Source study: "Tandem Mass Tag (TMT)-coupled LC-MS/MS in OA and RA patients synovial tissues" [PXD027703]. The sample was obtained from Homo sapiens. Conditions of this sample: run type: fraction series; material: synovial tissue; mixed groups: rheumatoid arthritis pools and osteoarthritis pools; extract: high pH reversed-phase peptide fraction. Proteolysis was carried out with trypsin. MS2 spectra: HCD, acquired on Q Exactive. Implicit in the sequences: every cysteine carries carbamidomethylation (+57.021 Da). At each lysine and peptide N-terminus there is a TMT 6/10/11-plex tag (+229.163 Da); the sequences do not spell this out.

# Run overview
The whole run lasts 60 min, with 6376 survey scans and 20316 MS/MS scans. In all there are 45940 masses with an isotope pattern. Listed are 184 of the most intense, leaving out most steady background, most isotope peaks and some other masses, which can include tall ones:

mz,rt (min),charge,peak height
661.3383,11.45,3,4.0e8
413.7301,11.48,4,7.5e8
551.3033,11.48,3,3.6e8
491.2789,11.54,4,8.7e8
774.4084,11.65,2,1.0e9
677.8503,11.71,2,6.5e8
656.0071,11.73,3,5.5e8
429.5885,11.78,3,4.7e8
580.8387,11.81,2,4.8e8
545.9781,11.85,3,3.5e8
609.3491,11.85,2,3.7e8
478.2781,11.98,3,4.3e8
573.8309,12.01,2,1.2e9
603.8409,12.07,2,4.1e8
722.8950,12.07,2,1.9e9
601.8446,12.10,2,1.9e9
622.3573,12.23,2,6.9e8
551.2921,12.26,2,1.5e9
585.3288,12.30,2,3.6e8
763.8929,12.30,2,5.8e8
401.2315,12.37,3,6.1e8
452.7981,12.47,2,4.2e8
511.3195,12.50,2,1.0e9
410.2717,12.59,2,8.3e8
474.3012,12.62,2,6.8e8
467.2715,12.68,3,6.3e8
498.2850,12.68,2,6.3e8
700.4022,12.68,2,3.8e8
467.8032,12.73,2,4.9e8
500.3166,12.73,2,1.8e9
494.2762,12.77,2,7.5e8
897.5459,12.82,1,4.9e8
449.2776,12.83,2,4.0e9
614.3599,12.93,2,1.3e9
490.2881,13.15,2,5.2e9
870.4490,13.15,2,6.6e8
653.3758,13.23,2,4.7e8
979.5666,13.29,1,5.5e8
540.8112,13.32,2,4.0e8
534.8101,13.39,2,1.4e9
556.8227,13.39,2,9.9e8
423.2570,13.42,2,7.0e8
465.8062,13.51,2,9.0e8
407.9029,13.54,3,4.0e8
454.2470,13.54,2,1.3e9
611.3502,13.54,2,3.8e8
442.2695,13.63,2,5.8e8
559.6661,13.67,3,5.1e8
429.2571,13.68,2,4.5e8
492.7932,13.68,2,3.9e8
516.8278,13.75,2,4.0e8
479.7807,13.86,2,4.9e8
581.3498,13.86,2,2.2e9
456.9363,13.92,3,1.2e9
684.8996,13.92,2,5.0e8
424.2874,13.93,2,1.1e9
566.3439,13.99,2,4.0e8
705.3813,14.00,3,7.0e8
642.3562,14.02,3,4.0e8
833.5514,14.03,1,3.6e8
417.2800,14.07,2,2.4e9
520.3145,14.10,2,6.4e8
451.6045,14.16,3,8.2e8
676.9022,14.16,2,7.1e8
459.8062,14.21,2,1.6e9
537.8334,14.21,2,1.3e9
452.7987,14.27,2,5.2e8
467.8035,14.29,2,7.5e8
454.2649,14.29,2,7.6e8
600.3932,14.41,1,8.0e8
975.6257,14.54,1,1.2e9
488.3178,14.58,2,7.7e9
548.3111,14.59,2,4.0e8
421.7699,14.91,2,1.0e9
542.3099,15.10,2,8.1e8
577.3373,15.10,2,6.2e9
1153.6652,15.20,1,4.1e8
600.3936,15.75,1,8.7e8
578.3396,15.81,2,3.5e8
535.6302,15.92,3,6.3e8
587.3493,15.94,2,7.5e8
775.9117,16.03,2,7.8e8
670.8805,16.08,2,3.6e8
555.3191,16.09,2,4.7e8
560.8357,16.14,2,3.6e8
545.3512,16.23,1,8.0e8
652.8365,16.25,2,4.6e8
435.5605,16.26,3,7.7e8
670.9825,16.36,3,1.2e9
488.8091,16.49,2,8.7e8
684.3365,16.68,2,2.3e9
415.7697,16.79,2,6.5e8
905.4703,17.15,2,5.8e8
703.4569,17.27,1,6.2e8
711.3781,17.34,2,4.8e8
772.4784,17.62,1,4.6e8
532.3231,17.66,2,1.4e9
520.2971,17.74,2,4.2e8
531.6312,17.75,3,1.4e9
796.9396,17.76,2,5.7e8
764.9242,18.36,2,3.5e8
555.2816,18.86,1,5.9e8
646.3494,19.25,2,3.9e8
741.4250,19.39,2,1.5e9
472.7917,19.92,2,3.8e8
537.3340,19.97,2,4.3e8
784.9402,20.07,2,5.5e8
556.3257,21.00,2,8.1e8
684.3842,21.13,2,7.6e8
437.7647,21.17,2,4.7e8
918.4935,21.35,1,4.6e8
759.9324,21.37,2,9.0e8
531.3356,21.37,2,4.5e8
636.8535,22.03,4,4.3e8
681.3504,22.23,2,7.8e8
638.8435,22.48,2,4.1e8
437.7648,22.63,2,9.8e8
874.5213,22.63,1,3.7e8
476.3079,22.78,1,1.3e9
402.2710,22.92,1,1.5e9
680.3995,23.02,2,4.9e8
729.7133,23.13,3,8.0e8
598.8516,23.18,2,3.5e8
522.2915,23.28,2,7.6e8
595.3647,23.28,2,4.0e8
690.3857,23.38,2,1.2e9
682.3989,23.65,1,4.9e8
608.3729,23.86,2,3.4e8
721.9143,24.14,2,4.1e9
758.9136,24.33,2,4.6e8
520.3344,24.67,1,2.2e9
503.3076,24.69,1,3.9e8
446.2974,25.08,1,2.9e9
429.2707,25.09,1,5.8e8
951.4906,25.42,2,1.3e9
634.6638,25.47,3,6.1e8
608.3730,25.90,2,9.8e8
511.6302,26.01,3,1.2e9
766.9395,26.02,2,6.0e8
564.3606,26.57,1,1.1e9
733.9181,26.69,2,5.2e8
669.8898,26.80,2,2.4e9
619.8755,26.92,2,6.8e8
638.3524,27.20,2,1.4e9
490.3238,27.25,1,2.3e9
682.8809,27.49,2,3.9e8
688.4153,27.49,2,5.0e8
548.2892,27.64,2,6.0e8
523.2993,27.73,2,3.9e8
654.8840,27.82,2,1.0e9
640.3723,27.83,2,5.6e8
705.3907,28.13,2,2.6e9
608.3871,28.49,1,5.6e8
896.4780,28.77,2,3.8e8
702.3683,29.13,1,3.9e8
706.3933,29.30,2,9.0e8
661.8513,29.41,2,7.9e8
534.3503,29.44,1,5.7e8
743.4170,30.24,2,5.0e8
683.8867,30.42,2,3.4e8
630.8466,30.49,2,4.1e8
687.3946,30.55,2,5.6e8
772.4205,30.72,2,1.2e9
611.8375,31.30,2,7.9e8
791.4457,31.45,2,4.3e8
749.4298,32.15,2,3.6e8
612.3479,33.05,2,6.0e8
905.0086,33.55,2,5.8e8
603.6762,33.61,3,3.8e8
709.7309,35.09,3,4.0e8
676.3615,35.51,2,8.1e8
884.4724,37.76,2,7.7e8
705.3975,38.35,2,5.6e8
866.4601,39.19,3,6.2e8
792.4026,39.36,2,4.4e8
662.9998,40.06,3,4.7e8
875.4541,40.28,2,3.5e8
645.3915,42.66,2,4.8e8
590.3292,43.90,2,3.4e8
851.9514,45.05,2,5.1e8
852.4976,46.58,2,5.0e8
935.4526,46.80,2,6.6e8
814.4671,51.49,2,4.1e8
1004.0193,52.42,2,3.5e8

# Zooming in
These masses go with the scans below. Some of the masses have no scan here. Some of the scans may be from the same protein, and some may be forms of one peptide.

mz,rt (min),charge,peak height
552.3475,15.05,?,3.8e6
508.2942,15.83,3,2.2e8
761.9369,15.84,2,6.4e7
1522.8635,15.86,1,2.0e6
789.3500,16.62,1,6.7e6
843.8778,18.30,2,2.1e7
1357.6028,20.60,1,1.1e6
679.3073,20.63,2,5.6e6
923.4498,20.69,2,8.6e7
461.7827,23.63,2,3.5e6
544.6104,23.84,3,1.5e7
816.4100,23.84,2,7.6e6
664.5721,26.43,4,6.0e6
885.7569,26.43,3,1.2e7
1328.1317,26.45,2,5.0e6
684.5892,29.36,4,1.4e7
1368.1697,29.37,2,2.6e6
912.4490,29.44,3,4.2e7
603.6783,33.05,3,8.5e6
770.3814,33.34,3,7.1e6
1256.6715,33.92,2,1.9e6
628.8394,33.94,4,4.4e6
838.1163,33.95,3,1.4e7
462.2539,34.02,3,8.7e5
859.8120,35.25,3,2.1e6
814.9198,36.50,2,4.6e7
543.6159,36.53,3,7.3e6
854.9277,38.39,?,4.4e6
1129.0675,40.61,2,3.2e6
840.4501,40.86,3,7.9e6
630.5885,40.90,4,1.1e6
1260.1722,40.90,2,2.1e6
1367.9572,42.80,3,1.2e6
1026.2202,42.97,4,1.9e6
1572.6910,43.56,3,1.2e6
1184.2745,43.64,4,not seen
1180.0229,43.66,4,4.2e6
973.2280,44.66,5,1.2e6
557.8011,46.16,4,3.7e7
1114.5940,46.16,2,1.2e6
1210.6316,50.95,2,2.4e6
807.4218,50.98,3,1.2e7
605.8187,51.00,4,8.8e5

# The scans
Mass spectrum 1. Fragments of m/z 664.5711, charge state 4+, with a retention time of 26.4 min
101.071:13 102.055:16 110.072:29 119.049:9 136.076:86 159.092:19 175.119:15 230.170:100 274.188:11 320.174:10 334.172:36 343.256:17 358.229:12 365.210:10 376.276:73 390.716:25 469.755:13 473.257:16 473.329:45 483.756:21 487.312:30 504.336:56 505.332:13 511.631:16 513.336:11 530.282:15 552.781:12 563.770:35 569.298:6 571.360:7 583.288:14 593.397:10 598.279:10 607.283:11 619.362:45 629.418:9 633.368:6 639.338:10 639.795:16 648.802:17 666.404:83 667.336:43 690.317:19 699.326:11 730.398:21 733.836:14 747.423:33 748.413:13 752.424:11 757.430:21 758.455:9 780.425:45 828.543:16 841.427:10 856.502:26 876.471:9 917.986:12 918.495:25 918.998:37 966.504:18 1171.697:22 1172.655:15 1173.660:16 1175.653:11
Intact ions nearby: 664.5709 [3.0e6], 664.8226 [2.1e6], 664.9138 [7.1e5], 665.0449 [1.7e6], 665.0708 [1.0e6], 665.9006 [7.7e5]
Proposed peptides:
* QDGHLWCSTTSNYEQDQK - high
Annotation: 101.071 [imm. Q], 102.055 [imm. E], 110.072 [imm. H], 136.076 [imm. Y], 159.092 [imm. W], 230.170 [cleaved tag], 334.172 [b4++], 358.229 [b1], 365.210 [y4-H2O++], 376.276 [y1], 390.716 [b5++], 473.257 [b2], 483.756 [b6++], 487.312 [y2-NH3], 504.336 [y2], 530.282 [b3], 563.770 [b7++], 598.279 [b8-H2O++], 607.283 [b8++], 619.362 [y3], 639.338 [a4], 648.802 [b9-H2O++], 667.336 [b4], 699.326 [b10-H2O++], 730.398 [y4-NH3], 747.423 [y4], 752.424 [a5], 780.425 [b5], 876.471 [y5], 966.504 [b6]

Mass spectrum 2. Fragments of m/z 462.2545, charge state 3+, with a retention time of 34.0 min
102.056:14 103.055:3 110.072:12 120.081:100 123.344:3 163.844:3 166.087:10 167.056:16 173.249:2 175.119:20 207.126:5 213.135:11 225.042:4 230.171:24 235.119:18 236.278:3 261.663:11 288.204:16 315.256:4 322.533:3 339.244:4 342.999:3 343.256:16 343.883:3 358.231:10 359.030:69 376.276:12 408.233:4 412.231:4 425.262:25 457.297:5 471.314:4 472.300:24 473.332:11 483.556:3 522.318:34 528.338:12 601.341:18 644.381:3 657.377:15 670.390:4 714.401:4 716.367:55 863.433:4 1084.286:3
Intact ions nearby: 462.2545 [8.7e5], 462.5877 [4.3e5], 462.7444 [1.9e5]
Proposed peptides:
* IEEDFPHIR - high
Annotation: 102.056 [imm. E], 110.072 [imm. H], 120.081 [imm. F], 175.119 [y1], 207.126 [int PH-CO], 213.135 [y3++], 230.171 [cleaved tag], 235.119 [int PH], 261.663 [y4++], 288.204 [y2], 315.256 [a1], 343.256 [b1], 408.233 [y3-NH3], 425.262 [y3], 472.300 [b2], 522.318 [y4], 601.341 [b3], 716.367 [b4], 863.433 [b5]

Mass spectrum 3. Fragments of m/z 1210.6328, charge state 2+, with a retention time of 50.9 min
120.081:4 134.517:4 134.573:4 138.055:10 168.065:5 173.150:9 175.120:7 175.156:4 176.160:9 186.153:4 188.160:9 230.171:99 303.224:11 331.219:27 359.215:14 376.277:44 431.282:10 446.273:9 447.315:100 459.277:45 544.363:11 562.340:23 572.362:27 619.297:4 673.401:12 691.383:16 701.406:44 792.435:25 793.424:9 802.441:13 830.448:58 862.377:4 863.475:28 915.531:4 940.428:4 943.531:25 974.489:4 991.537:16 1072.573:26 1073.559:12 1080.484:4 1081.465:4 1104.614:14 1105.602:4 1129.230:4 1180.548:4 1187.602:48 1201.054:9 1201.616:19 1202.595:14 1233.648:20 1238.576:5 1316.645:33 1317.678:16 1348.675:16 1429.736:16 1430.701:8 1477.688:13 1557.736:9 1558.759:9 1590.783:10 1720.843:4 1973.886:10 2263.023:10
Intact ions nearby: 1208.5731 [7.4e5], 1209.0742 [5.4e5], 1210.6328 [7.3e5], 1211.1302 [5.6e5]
Proposed peptides:
* TQLEELEDELQATEDAK - high
Annotation: 230.171 [cleaved tag], 303.224 [a1], 331.219 [b1], 376.277 [y1], 431.282 [a2], 447.315 [y2], 459.277 [b2], 544.363 [a3], 562.340 [y3], 572.362 [b3], 691.383 [y4], 701.406 [b4], 792.435 [y5], 830.448 [b5], 863.475 [y6], 915.531 [a6], 943.531 [b6], 991.537 [y7], 1072.573 [b7], 1104.614 [y8], 1187.602 [b8], 1201.616 [precursor-H2O++], 1233.648 [y9], 1316.645 [b9], 1348.675 [y10], 1429.736 [b10]

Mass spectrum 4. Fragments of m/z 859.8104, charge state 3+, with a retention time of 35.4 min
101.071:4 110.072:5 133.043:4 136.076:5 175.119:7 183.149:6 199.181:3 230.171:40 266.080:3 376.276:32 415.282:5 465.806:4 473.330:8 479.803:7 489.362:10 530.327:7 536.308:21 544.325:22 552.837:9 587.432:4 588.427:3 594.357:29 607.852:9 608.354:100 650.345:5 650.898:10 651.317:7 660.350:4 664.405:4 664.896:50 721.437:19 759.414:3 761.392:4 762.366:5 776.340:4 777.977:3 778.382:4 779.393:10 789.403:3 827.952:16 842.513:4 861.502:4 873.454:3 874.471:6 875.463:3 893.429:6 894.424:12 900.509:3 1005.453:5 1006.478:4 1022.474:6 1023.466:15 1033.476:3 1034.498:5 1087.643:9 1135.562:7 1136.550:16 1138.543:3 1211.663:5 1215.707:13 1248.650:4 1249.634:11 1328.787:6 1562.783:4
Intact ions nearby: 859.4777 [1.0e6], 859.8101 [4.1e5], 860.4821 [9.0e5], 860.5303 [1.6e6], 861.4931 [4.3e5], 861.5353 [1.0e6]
Proposed peptides:
* KLEEEQIILEDQ[+0.9840]NCK - low
* KLEEEQIILEDQN[+0.9840]CK - low
The doubt is over which residue is modified.
Annotation, taking the likeliest candidate: 101.071 [imm. Q], 133.043 [imm. C(cam)], 230.171 [cleaved tag], 376.276 [y1], 415.282 [b3++], 479.803 [b4++], 536.308 [y2], 544.325 [b5++], 587.432 [b1], 608.354 [b6++], 650.345 [y3], 664.896 [b7++], 721.437 [b8++], 762.366 [y4-NH3], 777.977 [b9++], 779.393 [y4], 894.424 [y5], 1005.453 [y6-H2O], 1023.466 [y6], 1087.643 [b5], 1136.550 [y7], 1215.707 [b6], 1249.634 [y8], 1328.787 [b7]

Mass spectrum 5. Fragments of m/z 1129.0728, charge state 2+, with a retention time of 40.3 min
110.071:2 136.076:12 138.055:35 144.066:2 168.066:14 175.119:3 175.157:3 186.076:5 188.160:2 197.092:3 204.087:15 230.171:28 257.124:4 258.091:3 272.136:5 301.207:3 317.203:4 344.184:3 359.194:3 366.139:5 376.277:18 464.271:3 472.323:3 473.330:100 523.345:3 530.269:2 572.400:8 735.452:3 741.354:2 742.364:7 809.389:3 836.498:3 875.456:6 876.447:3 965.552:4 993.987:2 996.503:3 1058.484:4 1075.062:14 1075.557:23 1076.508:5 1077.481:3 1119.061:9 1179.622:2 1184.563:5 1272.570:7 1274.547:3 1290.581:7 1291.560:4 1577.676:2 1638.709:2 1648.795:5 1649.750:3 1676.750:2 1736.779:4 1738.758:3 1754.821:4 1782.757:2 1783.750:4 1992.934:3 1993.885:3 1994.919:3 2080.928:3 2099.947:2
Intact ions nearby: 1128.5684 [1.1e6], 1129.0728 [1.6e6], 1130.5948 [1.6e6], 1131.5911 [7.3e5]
Proposed peptides: unidentified

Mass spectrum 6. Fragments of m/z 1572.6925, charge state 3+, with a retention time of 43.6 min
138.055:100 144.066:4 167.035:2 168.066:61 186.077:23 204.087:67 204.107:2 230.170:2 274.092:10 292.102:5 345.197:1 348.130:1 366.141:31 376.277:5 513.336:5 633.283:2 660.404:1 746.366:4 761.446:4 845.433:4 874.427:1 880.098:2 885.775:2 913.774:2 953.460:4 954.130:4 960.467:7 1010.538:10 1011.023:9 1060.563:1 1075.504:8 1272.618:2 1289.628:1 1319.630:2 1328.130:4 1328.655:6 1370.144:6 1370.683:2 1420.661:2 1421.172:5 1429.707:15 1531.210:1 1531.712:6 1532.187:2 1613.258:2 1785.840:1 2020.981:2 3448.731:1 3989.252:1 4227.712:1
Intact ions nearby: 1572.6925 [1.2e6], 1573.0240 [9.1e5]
Proposed peptides:
* DQCIVDDITYNVNDTFHK with an N-glycan of about 2061 Da, composition not settled - fairly high
Annotation: 138.055 [oxonium HexNAc fragment], 144.066 [oxonium HexNAc fragment], 168.066 [oxonium HexNAc-2H2O], 186.077 [oxonium HexNAc-H2O], 204.087 [oxonium HexNAc], 230.170 [cleaved tag], 345.197 [b1], 366.141 [oxonium HexHexNAc], 376.277 [y1], 513.336 [y2], 633.283 [b3], 660.404 [y3], 746.366 [b4], 761.446 [y4], 845.433 [b5], 885.775 [Y0+++], 953.460 [Y1+++], 960.467 [b6], 1075.504 [b7], 1272.618 [b9-NH3], 1289.628 [b9], 1429.707 [Y1++]

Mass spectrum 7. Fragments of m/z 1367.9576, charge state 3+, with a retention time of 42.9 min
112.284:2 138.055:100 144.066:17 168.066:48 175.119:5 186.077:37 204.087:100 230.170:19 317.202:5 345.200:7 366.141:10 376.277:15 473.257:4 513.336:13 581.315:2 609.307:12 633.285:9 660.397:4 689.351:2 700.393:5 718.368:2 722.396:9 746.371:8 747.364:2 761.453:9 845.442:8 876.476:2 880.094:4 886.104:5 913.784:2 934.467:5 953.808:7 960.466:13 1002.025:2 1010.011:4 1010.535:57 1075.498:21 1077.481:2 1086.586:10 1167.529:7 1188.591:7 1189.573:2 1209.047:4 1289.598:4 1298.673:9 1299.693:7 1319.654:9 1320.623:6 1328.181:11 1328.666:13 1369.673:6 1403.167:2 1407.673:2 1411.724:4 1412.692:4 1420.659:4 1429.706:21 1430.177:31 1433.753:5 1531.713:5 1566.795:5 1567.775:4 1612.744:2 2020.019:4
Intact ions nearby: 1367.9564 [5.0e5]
Proposed peptides: no peptide assigned

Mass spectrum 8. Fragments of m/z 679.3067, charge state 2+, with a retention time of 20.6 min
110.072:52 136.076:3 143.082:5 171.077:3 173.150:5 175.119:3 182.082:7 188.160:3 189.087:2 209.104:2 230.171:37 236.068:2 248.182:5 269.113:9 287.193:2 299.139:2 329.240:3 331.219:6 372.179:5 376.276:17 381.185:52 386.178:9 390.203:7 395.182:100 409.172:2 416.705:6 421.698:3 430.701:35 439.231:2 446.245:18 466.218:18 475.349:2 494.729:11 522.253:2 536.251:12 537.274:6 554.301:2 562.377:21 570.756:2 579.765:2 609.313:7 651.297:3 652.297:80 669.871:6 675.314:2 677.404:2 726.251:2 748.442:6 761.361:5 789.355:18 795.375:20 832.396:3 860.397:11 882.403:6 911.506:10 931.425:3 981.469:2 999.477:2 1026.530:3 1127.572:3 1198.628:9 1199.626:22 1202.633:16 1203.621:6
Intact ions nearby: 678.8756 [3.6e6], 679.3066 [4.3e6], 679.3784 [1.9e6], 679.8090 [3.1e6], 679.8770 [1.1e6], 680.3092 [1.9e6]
Proposed peptides:
* CFDHAAGTSY - high
Annotation: 110.072 [imm. H], 136.076 [imm. Y], 182.082 [y1], 230.171 [cleaved tag], 269.113 [y2], 390.203 [b1], 409.172 [y4-H2O], 421.698 [b5-H2O++], 430.701 [b5++], 466.218 [b6++], 494.729 [b7++], 536.251 [b8-H2O++], 537.274 [b2], 579.765 [b9-H2O++], 652.297 [b3], 761.361 [a4], 789.355 [b4], 832.396 [a5], 860.397 [b5], 931.425 [b6]

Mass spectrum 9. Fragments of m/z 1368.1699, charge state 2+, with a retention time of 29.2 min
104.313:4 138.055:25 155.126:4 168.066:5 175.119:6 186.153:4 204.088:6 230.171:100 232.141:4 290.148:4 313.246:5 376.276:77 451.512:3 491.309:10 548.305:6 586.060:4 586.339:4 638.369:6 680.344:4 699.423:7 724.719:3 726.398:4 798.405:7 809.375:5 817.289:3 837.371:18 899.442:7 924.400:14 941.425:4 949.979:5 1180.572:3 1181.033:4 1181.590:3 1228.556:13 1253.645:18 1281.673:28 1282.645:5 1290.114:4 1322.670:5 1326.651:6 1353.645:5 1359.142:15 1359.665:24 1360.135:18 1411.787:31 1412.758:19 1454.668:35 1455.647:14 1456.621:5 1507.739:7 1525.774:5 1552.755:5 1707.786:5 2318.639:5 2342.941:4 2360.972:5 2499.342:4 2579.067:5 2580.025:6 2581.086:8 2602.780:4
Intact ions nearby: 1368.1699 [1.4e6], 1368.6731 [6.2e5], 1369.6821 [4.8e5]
Proposed peptides:
* GFNCESKPEAEETCFDK - high
Annotation: 230.171 [cleaved tag], 376.276 [y1], 491.309 [y2], 548.305 [b3], 638.369 [y3], 798.405 [y4], 809.375 [a5], 837.371 [b5], 899.442 [y5], 924.400 [b6], 949.979 [y12++], 1228.556 [y8], 1281.673 [b7], 1359.142 [precursor-H2O++], 1359.665 [precursor-NH3++], 1454.668 [y10], 1507.739 [b9]

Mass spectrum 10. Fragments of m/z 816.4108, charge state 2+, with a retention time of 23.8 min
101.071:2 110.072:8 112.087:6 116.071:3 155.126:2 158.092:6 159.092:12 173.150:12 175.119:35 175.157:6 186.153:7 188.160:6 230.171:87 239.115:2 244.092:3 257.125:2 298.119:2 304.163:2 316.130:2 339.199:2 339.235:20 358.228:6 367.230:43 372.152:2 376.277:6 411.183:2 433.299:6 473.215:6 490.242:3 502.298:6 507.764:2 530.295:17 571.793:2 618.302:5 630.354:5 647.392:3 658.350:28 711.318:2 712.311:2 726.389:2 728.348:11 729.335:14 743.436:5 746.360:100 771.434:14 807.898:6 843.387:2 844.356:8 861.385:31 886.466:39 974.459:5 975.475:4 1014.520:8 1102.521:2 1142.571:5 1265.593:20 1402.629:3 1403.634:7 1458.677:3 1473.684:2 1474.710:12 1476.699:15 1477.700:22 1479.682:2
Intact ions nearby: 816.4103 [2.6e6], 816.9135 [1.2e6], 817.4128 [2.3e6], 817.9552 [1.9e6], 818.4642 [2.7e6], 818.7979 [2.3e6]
Proposed peptides:
* HYQIN[+0.9840]QQWER - high
Annotation: 101.071 [imm. Q], 110.072 [imm. H], 112.087 [imm. R-NH3], 158.092 [y1-NH3], 159.092 [imm. W], 175.119 [y1], 230.171 [cleaved tag], 244.092 [int N[+0.9840]Q], 257.125 [int QQ], 298.119 [int WE-H2O], 304.163 [y2], 316.130 [int WE], 339.235 [a1], 367.230 [b1], 372.152 [int N[+0.9840]QQ], 473.215 [y3-NH3], 490.242 [y3], 502.298 [a2], 507.764 [b6++], 530.295 [b2], 571.793 [b7++], 618.302 [y4], 630.354 [a3], 658.350 [b3], 728.348 [y5-H2O], 729.335 [y5-NH3], 743.436 [a4], 746.360 [y5], 771.434 [b4], 807.898 [precursor-NH3++], 843.387 [y6-H2O], 844.356 [y6-NH3], 861.385 [y6], 886.466 [b5], 974.459 [y7], 1014.520 [b6], 1102.521 [y8], 1142.571 [b7], 1265.593 [y9]

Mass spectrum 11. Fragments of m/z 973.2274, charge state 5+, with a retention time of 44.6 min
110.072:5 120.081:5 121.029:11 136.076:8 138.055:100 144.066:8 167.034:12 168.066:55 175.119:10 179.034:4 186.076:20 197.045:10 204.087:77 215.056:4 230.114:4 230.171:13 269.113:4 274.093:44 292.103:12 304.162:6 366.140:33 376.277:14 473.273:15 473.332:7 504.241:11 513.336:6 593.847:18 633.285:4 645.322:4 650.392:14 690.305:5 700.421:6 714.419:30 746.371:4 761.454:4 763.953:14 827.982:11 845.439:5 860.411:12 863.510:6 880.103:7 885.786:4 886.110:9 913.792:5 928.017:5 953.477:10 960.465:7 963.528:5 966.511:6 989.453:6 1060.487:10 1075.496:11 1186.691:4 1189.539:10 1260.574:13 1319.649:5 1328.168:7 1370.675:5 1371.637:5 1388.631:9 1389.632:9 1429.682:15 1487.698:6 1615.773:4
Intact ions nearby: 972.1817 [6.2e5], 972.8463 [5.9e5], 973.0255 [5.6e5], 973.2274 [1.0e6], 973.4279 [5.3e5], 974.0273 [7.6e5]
Proposed peptides:
* DQCIVDDITYNVN[+2204.7724]DTFHK as its M+2 isotope - fairly high
Annotation: 110.072 [imm. H], 120.081 [imm. F], 136.076 [imm. Y], 138.055 [oxonium HexNAc fragment], 144.066 [oxonium HexNAc fragment], 168.066 [oxonium HexNAc-2H2O], 186.076 [oxonium HexNAc-H2O], 204.087 [oxonium HexNAc], 230.171 [cleaved tag], 274.093 [oxonium NeuAc-H2O], 292.103 [oxonium NeuAc], 366.140 [oxonium HexHexNAc], 376.277 [y1], 513.336 [y2], 633.285 [b3], 746.371 [b4], 761.454 [y4], 845.439 [b5], 885.786 [Y0+++], 953.477 [Y1+++], 960.465 [b6], 1075.496 [b7], 1328.168 [Y0++]

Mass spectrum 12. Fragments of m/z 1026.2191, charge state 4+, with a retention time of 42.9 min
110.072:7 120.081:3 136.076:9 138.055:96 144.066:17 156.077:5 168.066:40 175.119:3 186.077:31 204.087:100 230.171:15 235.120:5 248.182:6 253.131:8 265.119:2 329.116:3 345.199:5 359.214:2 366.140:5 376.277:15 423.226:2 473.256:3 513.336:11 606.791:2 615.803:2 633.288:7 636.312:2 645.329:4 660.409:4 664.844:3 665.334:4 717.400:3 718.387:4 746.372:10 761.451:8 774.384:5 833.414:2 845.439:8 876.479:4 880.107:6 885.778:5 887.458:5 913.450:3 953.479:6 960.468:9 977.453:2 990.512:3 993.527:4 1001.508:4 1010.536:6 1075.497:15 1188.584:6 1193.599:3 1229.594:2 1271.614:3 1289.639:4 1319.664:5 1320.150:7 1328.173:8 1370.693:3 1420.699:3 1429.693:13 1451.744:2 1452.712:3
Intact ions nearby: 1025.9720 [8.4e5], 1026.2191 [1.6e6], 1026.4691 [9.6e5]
Proposed peptides:
* DQCIVDDITYNVNDTFHK carrying about 1445 Da of N-glycan of unsettled composition, taking the precursor as the M+2 isotope peak - fairly high
Annotation: 110.072 [imm. H], 120.081 [imm. F], 136.076 [imm. Y], 138.055 [oxonium HexNAc fragment], 144.066 [oxonium HexNAc fragment], 168.066 [oxonium HexNAc-2H2O], 186.077 [oxonium HexNAc-H2O], 204.087 [oxonium HexNAc], 230.171 [cleaved tag], 265.119 [int TY], 345.199 [b1], 366.140 [oxonium HexHexNAc], 376.277 [y1], 473.256 [b2], 513.336 [y2], 633.288 [b3], 660.409 [y3], 746.372 [b4], 761.451 [y4], 845.439 [b5], 876.479 [y5], 885.778 [Y0+++], 953.479 [Y1+++], 960.468 [b6], 990.512 [y6], 1075.497 [b7], 1188.584 [b8], 1271.614 [b9-H2O], 1289.639 [b9], 1328.173 [Y0++], 1429.693 [Y1++]

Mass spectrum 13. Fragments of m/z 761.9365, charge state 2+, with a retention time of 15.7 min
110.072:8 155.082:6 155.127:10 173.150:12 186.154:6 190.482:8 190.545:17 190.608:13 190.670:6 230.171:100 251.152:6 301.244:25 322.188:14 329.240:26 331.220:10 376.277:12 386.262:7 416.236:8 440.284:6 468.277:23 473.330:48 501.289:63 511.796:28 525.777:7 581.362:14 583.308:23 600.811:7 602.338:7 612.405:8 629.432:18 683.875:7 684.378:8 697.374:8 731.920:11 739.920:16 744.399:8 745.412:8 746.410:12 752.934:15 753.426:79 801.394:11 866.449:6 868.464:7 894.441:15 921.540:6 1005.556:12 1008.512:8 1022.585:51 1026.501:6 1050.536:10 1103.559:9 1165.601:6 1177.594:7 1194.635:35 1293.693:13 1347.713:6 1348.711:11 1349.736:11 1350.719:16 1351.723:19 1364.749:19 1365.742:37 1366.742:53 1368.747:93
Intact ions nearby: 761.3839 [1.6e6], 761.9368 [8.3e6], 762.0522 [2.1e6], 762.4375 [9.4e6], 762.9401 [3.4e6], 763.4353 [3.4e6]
Proposed peptides:
* VGDTYERPK - high
Annotation: 230.171 [cleaved tag], 301.244 [a1], 329.240 [b1], 376.277 [y1], 386.262 [b2], 473.330 [y2], 501.289 [b3], 511.796 [y6++], 525.777 [b7++], 602.338 [b4], 612.405 [y3-NH3], 629.432 [y3], 752.934 [precursor-H2O++], 753.426 [precursor-NH3++], 866.449 [a6], 894.441 [b6], 921.540 [y5], 1005.556 [y6-NH3], 1022.585 [y6], 1050.536 [b7], 1194.635 [y8]

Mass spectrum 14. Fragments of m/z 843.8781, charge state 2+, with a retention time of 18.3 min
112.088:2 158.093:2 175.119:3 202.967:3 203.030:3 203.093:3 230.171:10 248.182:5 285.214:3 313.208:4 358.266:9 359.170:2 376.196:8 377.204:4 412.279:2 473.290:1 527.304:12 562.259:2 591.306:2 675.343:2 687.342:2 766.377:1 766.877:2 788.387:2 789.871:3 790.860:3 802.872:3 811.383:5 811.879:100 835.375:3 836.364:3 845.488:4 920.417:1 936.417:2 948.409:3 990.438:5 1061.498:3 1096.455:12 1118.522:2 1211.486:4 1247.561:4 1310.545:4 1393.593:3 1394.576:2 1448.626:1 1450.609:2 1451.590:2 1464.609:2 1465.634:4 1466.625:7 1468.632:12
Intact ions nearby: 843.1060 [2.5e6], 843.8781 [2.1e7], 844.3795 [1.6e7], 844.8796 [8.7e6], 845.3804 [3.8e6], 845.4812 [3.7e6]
Proposed peptides:
* M[+15.9949]VDCTCLGEGSGR - high
Annotation: 112.088 [imm. R-NH3], 158.093 [y1-NH3], 175.119 [y1], 230.171 [cleaved tag], 359.170 [y4-NH3], 376.196 [y4], 377.204 [b1], 412.279 [b2-CH4SO], 527.304 [b3-CH4SO], 562.259 [y6], 591.306 [b3], 675.343 [y7], 788.387 [b5-CH4SO], 811.879 [precursor-CH4SO++], 835.375 [y8], 936.417 [y9], 948.409 [b6-CH4SO], 1061.498 [b7-CH4SO], 1096.455 [y10], 1118.522 [b8-CH4SO], 1211.486 [y11], 1247.561 [b9-CH4SO], 1310.545 [y12]

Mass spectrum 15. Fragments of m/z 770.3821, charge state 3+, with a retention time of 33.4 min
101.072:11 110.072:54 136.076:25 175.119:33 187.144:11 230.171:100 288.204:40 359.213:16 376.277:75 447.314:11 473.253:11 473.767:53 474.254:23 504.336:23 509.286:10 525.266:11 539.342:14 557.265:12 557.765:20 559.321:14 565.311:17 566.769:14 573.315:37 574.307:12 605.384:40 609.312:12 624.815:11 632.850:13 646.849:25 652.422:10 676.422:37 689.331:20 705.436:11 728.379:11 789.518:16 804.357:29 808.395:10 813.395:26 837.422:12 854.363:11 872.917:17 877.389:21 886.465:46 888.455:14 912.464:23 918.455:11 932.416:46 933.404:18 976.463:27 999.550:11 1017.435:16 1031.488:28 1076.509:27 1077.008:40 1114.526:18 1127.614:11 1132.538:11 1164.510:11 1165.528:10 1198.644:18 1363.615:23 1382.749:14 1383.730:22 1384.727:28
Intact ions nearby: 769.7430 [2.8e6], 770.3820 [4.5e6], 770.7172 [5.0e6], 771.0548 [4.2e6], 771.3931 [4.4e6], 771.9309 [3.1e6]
Proposed peptides:
* EDKDAQFYCELNYR - high
Annotation: 101.072 [imm. Q], 136.076 [imm. Y], 175.119 [y1], 230.171 [cleaved tag], 359.213 [b1], 473.767 [b4++], 509.286 [b5++], 565.311 [y4], 573.315 [b6++], 646.849 [b7++], 728.379 [b8++], 808.395 [b9++], 872.917 [b10++], 918.455 [y12++], 999.550 [b5-H2O], 1127.614 [b6-H2O], 1164.510 [y8], 1363.615 [y10]

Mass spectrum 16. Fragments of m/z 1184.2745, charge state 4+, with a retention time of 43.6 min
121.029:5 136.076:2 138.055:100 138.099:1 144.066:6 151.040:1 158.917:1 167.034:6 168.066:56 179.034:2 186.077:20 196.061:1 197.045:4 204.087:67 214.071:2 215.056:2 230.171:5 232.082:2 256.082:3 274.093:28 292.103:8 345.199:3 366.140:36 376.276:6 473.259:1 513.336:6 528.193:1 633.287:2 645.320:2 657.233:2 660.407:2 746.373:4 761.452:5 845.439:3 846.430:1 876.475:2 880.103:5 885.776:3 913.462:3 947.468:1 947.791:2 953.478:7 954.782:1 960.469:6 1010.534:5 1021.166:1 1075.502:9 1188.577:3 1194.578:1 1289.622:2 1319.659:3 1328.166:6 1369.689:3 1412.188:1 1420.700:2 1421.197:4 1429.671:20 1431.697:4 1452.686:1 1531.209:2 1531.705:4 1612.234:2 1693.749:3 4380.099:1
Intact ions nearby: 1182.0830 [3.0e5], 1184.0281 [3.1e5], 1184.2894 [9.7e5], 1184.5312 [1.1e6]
Proposed peptides:
* DQCIVDDITYNVNDTFHK with an N-glycan of about 2077 Da, composition not settled, taking the precursor as the M+2 isotope peak - fairly high
Annotation: 136.076 [imm. Y], 138.055 [oxonium HexNAc fragment], 144.066 [oxonium HexNAc fragment], 168.066 [oxonium HexNAc-2H2O], 186.077 [oxonium HexNAc-H2O], 204.087 [oxonium HexNAc], 230.171 [cleaved tag], 345.199 [b1], 366.140 [oxonium HexHexNAc], 376.276 [y1], 473.259 [b2], 513.336 [y2], 528.193 [oxonium Hex2HexNAc], 633.287 [b3], 660.407 [y3], 746.373 [b4], 761.452 [y4], 845.439 [b5], 876.475 [y5], 885.776 [Y0+++], 953.478 [Y1+++], 960.469 [b6], 1021.166 [Y2+++], 1075.502 [b7], 1188.577 [b8], 1289.622 [b9], 1328.166 [Y0++], 1452.686 [b10]

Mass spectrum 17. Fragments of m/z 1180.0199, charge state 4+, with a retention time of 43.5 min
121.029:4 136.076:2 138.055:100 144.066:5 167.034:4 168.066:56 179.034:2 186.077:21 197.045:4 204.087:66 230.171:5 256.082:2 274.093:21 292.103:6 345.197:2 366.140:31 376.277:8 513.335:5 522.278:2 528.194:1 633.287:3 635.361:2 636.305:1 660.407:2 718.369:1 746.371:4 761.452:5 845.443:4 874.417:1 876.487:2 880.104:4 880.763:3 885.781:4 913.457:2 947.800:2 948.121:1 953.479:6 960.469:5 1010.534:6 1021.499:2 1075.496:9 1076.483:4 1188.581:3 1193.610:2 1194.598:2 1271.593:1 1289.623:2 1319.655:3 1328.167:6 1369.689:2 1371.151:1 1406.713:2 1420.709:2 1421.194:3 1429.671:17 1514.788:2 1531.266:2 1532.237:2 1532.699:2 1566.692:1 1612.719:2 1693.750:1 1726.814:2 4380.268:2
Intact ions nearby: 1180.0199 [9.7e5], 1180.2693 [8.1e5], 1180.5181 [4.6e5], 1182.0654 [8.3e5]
Proposed peptides:
* DQCIVDDITYNVNDTFHK carrying about 2061 Da of N-glycan of unsettled composition, taking the precursor as the M+1 isotope peak - fairly high
Annotation: 136.076 [imm. Y], 138.055 [oxonium HexNAc fragment], 144.066 [oxonium HexNAc fragment], 168.066 [oxonium HexNAc-2H2O], 186.077 [oxonium HexNAc-H2O], 204.087 [oxonium HexNAc], 230.171 [cleaved tag], 345.197 [b1], 366.140 [oxonium HexHexNAc], 376.277 [y1], 513.335 [y2], 528.194 [oxonium Hex2HexNAc], 633.287 [b3], 660.407 [y3], 746.371 [b4], 761.452 [y4], 845.443 [b5], 876.487 [y5], 885.781 [Y0+++], 953.479 [Y1+++], 960.469 [b6], 1075.496 [b7], 1188.581 [b8], 1289.623 [b9], 1328.167 [Y0++]

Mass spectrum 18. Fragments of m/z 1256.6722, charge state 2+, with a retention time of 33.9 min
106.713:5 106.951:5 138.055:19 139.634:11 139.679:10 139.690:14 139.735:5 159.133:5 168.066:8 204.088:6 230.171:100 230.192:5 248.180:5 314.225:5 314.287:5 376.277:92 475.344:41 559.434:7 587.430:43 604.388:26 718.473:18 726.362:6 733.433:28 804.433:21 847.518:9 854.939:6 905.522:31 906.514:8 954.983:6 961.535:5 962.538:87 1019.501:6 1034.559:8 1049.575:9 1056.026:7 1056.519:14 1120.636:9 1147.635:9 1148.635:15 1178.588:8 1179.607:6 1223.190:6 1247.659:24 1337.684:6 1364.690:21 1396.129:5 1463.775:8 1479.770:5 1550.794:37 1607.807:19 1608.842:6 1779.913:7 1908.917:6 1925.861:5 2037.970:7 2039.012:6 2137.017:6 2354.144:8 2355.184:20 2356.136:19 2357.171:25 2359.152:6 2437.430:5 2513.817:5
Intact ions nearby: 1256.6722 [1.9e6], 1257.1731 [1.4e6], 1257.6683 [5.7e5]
Proposed peptides:
* KMEDSVGCLETAEEVK - high
Annotation: 230.171 [cleaved tag], 376.277 [y1], 475.344 [y2], 559.434 [a1], 587.430 [b1], 604.388 [y3], 718.473 [b2], 733.433 [y4], 847.518 [b3], 854.939 [b11++], 905.522 [y6], 954.983 [b13++], 962.538 [b4], 1019.501 [b14++], 1034.559 [y7], 1049.575 [b5], 1147.635 [y8], 1148.635 [b6], 1247.659 [precursor-H2O++], 1364.690 [y10], 1463.775 [y11], 1550.794 [y12], 1607.807 [b10], 1779.913 [b12], 1908.917 [b13], 2037.970 [b14], 2137.017 [b15]

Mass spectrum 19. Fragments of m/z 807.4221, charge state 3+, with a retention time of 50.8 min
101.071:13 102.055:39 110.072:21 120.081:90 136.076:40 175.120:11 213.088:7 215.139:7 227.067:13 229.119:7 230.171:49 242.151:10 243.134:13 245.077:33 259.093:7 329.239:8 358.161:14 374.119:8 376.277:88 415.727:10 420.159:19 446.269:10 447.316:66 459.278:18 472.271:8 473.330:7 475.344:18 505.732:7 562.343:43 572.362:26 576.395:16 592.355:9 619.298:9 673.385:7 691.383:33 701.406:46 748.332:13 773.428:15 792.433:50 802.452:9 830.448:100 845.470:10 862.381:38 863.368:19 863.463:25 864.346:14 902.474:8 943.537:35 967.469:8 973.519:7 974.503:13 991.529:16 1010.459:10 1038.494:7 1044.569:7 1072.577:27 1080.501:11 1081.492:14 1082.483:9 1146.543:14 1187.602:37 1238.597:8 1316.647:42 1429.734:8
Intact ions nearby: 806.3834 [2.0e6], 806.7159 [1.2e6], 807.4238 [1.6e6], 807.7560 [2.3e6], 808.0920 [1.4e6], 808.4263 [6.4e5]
The same neutral mass as scan 3, at another charge and at about the same time. Recurring here: that scan's b10, y1, y2, y3, y4, y5, y6 and y7.
Proposed peptides:
* TQLEELEDELQATEDAK - high
Annotation: 101.071 [imm. Q], 102.055 [imm. E], 215.139 [int LE-CO], 227.067 [int ED-H2O], 230.171 [cleaved tag], 242.151 [int QL], 243.134 [int LE], 245.077 [int ED], 259.093 [int EE], 358.161 [int LED], 374.119 [int EDE], 376.277 [y1], 447.316 [y2], 459.278 [b2], 562.343 [y3], 572.362 [b3], 691.383 [y4], 701.406 [b4], 792.433 [y5], 802.452 [a5], 830.448 [b5], 863.463 [y6], 943.537 [b6], 973.519 [y7-H2O], 974.503 [y7-NH3], 991.529 [y7], 1072.577 [b7], 1187.602 [b8], 1316.647 [b9], 1429.734 [b10]

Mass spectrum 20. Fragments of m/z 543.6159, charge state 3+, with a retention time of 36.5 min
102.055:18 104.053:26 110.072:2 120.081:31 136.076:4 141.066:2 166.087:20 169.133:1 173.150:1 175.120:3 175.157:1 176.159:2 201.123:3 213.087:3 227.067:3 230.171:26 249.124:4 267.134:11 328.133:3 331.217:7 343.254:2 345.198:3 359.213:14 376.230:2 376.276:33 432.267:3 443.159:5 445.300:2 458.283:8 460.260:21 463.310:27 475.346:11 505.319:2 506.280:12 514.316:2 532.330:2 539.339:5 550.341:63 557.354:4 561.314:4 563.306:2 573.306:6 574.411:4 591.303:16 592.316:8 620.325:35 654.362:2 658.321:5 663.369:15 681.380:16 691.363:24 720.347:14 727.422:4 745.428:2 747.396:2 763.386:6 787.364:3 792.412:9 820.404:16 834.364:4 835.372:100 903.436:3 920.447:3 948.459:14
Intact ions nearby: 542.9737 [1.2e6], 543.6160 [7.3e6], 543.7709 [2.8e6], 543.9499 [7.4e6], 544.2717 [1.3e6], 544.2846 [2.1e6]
Proposed peptides:
* TEMEDLMSSK - high
Annotation: 102.055 [imm. E], 104.053 [imm. M], 230.171 [cleaved tag], 331.217 [b1], 376.276 [y1], 432.267 [a2], 445.300 [y2-H2O], 460.260 [b2], 463.310 [y2], 532.330 [y3-H2O], 550.341 [y3], 563.306 [a3], 591.303 [b3], 663.369 [y4-H2O], 681.380 [y4], 720.347 [b4], 835.372 [b5], 948.459 [b6]

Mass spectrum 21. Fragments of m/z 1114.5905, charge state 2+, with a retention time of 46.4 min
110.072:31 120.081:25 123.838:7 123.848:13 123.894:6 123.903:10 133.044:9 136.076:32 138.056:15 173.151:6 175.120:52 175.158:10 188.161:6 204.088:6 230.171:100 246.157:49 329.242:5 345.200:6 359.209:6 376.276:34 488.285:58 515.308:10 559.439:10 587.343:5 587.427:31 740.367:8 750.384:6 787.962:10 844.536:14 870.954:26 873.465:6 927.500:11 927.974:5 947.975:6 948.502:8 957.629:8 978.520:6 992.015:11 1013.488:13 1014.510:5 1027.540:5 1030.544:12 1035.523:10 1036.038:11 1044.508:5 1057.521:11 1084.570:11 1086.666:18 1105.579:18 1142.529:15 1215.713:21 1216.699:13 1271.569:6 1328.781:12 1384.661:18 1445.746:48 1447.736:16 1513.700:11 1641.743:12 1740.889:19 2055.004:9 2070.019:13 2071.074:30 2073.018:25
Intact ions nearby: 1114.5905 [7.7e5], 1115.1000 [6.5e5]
Proposed peptides:
* KQELEEICHDLEAR - high
Annotation: 110.072 [imm. H], 133.044 [imm. C(cam)], 175.120 [y1], 230.171 [cleaved tag], 246.157 [y2], 488.285 [y4], 559.439 [a1], 587.427 [b1], 740.367 [y6], 844.536 [b3], 870.954 [b10++], 927.500 [b11++], 957.629 [b4], 992.015 [b12++], 1013.488 [y8], 1027.540 [b13++], 1086.666 [b5], 1105.579 [precursor-H2O++], 1142.529 [y9], 1215.713 [b6], 1271.569 [y10], 1328.781 [b7], 1384.661 [y11], 1513.700 [y12], 1641.743 [y13], 1740.889 [b10]

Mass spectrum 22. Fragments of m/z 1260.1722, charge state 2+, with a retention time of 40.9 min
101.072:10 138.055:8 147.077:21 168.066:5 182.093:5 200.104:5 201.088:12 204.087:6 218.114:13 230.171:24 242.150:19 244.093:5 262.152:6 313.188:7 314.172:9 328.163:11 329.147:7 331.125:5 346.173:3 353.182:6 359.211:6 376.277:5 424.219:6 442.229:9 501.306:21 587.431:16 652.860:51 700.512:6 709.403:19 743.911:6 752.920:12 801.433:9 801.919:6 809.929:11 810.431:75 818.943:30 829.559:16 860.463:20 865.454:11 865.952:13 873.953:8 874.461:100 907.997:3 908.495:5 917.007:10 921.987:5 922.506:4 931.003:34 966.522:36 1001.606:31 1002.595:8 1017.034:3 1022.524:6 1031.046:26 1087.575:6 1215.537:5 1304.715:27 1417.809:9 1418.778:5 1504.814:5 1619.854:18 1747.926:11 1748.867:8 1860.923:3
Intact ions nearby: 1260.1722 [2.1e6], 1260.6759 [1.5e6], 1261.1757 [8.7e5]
Proposed peptides:
* KLEGDSTDLSDQIAELQAQ - high
Annotation: 101.072 [imm. Q], 147.077 [y1], 200.104 [y2-H2O], 201.088 [y2-NH3], 218.114 [y2], 230.171 [cleaved tag], 242.150 [int QI], 244.093 [int DQ], 313.188 [int QIA], 314.172 [int IAE], 328.163 [y3-H2O], 329.147 [y3-NH3], 331.125 [int SDQ], 346.173 [y3], 442.229 [y4-NH3], 587.431 [b1], 700.512 [b2], 709.403 [b9++], 743.911 [b10-H2O++], 752.920 [b10++], 801.433 [b11-H2O++], 801.919 [b11-NH3++], 810.431 [b11++], 829.559 [b3], 865.454 [b12-H2O++], 865.952 [b12-NH3++], 874.461 [b12++], 921.987 [b13-H2O++], 931.003 [b13++], 966.522 [b14++], 1001.606 [b5], 1022.524 [b15-NH3++], 1031.046 [b15++], 1087.575 [b16++], 1304.715 [b8], 1417.809 [b9], 1504.814 [b10], 1619.854 [b11], 1747.926 [b12]

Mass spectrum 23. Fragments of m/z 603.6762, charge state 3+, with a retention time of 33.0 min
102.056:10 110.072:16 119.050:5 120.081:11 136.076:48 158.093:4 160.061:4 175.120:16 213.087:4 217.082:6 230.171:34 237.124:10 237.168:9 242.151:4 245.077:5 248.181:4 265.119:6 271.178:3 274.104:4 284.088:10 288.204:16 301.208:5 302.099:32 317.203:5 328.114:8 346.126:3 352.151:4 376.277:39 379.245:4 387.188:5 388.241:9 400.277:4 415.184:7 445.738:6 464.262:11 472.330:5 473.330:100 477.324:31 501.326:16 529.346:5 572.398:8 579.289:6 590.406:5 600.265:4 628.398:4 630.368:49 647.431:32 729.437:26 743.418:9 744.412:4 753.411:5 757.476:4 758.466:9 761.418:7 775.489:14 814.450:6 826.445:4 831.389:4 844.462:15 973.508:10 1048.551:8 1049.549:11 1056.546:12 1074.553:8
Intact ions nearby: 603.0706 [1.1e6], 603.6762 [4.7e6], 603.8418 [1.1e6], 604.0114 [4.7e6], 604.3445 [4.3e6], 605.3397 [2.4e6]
Proposed peptides:
* AYEVLKDEDLR - very low
Annotation: 102.056 [imm. E], 136.076 [imm. Y], 158.093 [y1-NH3], 175.120 [y1], 230.171 [cleaved tag], 271.178 [y2-NH3], 288.204 [y2], 301.208 [b1], 761.418 [b9++]

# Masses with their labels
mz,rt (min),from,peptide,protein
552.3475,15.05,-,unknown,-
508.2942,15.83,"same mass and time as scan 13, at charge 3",VGDTYERPK,FN1
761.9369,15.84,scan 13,VGDTYERPK,FN1
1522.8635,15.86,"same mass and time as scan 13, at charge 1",VGDTYERPK,FN1
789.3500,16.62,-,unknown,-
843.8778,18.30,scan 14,M[+15.9949]VDCTCLGEGSGR,FN1
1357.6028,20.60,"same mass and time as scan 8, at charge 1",CFDHAAGTSY,FN1
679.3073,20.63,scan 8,CFDHAAGTSY,FN1
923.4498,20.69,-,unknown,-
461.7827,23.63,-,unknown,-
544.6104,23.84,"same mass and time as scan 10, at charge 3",HYQIN[+0.9840]QQWER,FN1
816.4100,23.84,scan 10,HYQIN[+0.9840]QQWER,FN1
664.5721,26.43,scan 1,QDGHLWCSTTSNYEQDQK,FN1
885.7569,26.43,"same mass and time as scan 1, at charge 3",QDGHLWCSTTSNYEQDQK,FN1
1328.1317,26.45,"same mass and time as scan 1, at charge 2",QDGHLWCSTTSNYEQDQK,FN1
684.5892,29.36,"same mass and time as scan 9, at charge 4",GFNCESKPEAEETCFDK,FN1
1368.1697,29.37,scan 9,GFNCESKPEAEETCFDK,FN1
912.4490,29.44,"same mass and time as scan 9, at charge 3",GFNCESKPEAEETCFDK,FN1
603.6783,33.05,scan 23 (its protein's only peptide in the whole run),AYEVLKDEDLR (only a guess),"DNAJC10, if the peptide is right (rests on one peptide)"
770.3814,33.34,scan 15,EDKDAQFYCELNYR,MCAM
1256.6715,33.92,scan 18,KMEDSVGCLETAEEVK,MYH9
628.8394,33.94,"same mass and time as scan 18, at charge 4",KMEDSVGCLETAEEVK,MYH9
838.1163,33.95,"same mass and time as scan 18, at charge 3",KMEDSVGCLETAEEVK,MYH9
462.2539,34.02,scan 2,IEEDFPHIR,PDS5B
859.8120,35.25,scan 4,KLEEEQIILEDQ[+0.9840]NCK (site uncertain),MYH9
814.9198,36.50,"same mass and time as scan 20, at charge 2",TEMEDLMSSK,MYH9
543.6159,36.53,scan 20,TEMEDLMSSK,MYH9
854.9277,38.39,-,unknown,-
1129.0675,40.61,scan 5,unknown,-
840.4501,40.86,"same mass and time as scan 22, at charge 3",KLEGDSTDLSDQIAELQAQ,MYH9
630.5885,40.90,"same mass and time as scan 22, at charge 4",KLEGDSTDLSDQIAELQAQ,MYH9
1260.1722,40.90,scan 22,KLEGDSTDLSDQIAELQAQ,MYH9
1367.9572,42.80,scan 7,unknown,-
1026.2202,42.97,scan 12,"DQCIVDDITYNVNDTFHK carrying about 1445 Da of N-glycan of unsettled composition, taking the precursor as the M+2 isotope peak",FN1
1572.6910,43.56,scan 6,"DQCIVDDITYNVNDTFHK with an N-glycan of about 2061 Da, composition not settled",FN1
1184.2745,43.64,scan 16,"DQCIVDDITYNVNDTFHK carrying about 2077 Da of N-glycan of unsettled composition, taking the precursor as the M+2 isotope peak",FN1
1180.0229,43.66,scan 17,"DQCIVDDITYNVNDTFHK with an N-glycan of about 2061 Da, composition not settled, taking the precursor as the M+1 isotope peak",FN1
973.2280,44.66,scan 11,DQCIVDDITYNVN[+2204.7724]DTFHK as its M+2 isotope,FN1
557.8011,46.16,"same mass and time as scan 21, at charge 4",KQELEEICHDLEAR,MYH9
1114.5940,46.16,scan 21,KQELEEICHDLEAR,MYH9
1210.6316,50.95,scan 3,TQLEELEDELQATEDAK,MYH9 (or a close relative)
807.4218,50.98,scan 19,TQLEELEDELQATEDAK,MYH9 (or a close relative)
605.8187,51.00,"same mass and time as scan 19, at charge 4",TQLEELEDELQATEDAK,MYH9 (or a close relative)

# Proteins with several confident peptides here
- Scans 1, 6, 8, 9, 10, 11, 12, 13, 14, 16 and 17: 7 peptides of Fibronectin (FN1, P02751). These scans cover residues 58-67, 84-100, 108-116, 186-195, 210-222, 380-397 and 516-533 of its 2477 residues.
- Scans 3, 4, 18, 19, 20, 21 and 22: 6 peptides of Myosin-9 (MYH9, P35579). These scans cover residues 910-923, 975-989, 1052-1070, 1372-1387, 1504-1513 and 1539-1555 of its 1960 residues. 1 of the peptides could also come from a close relative.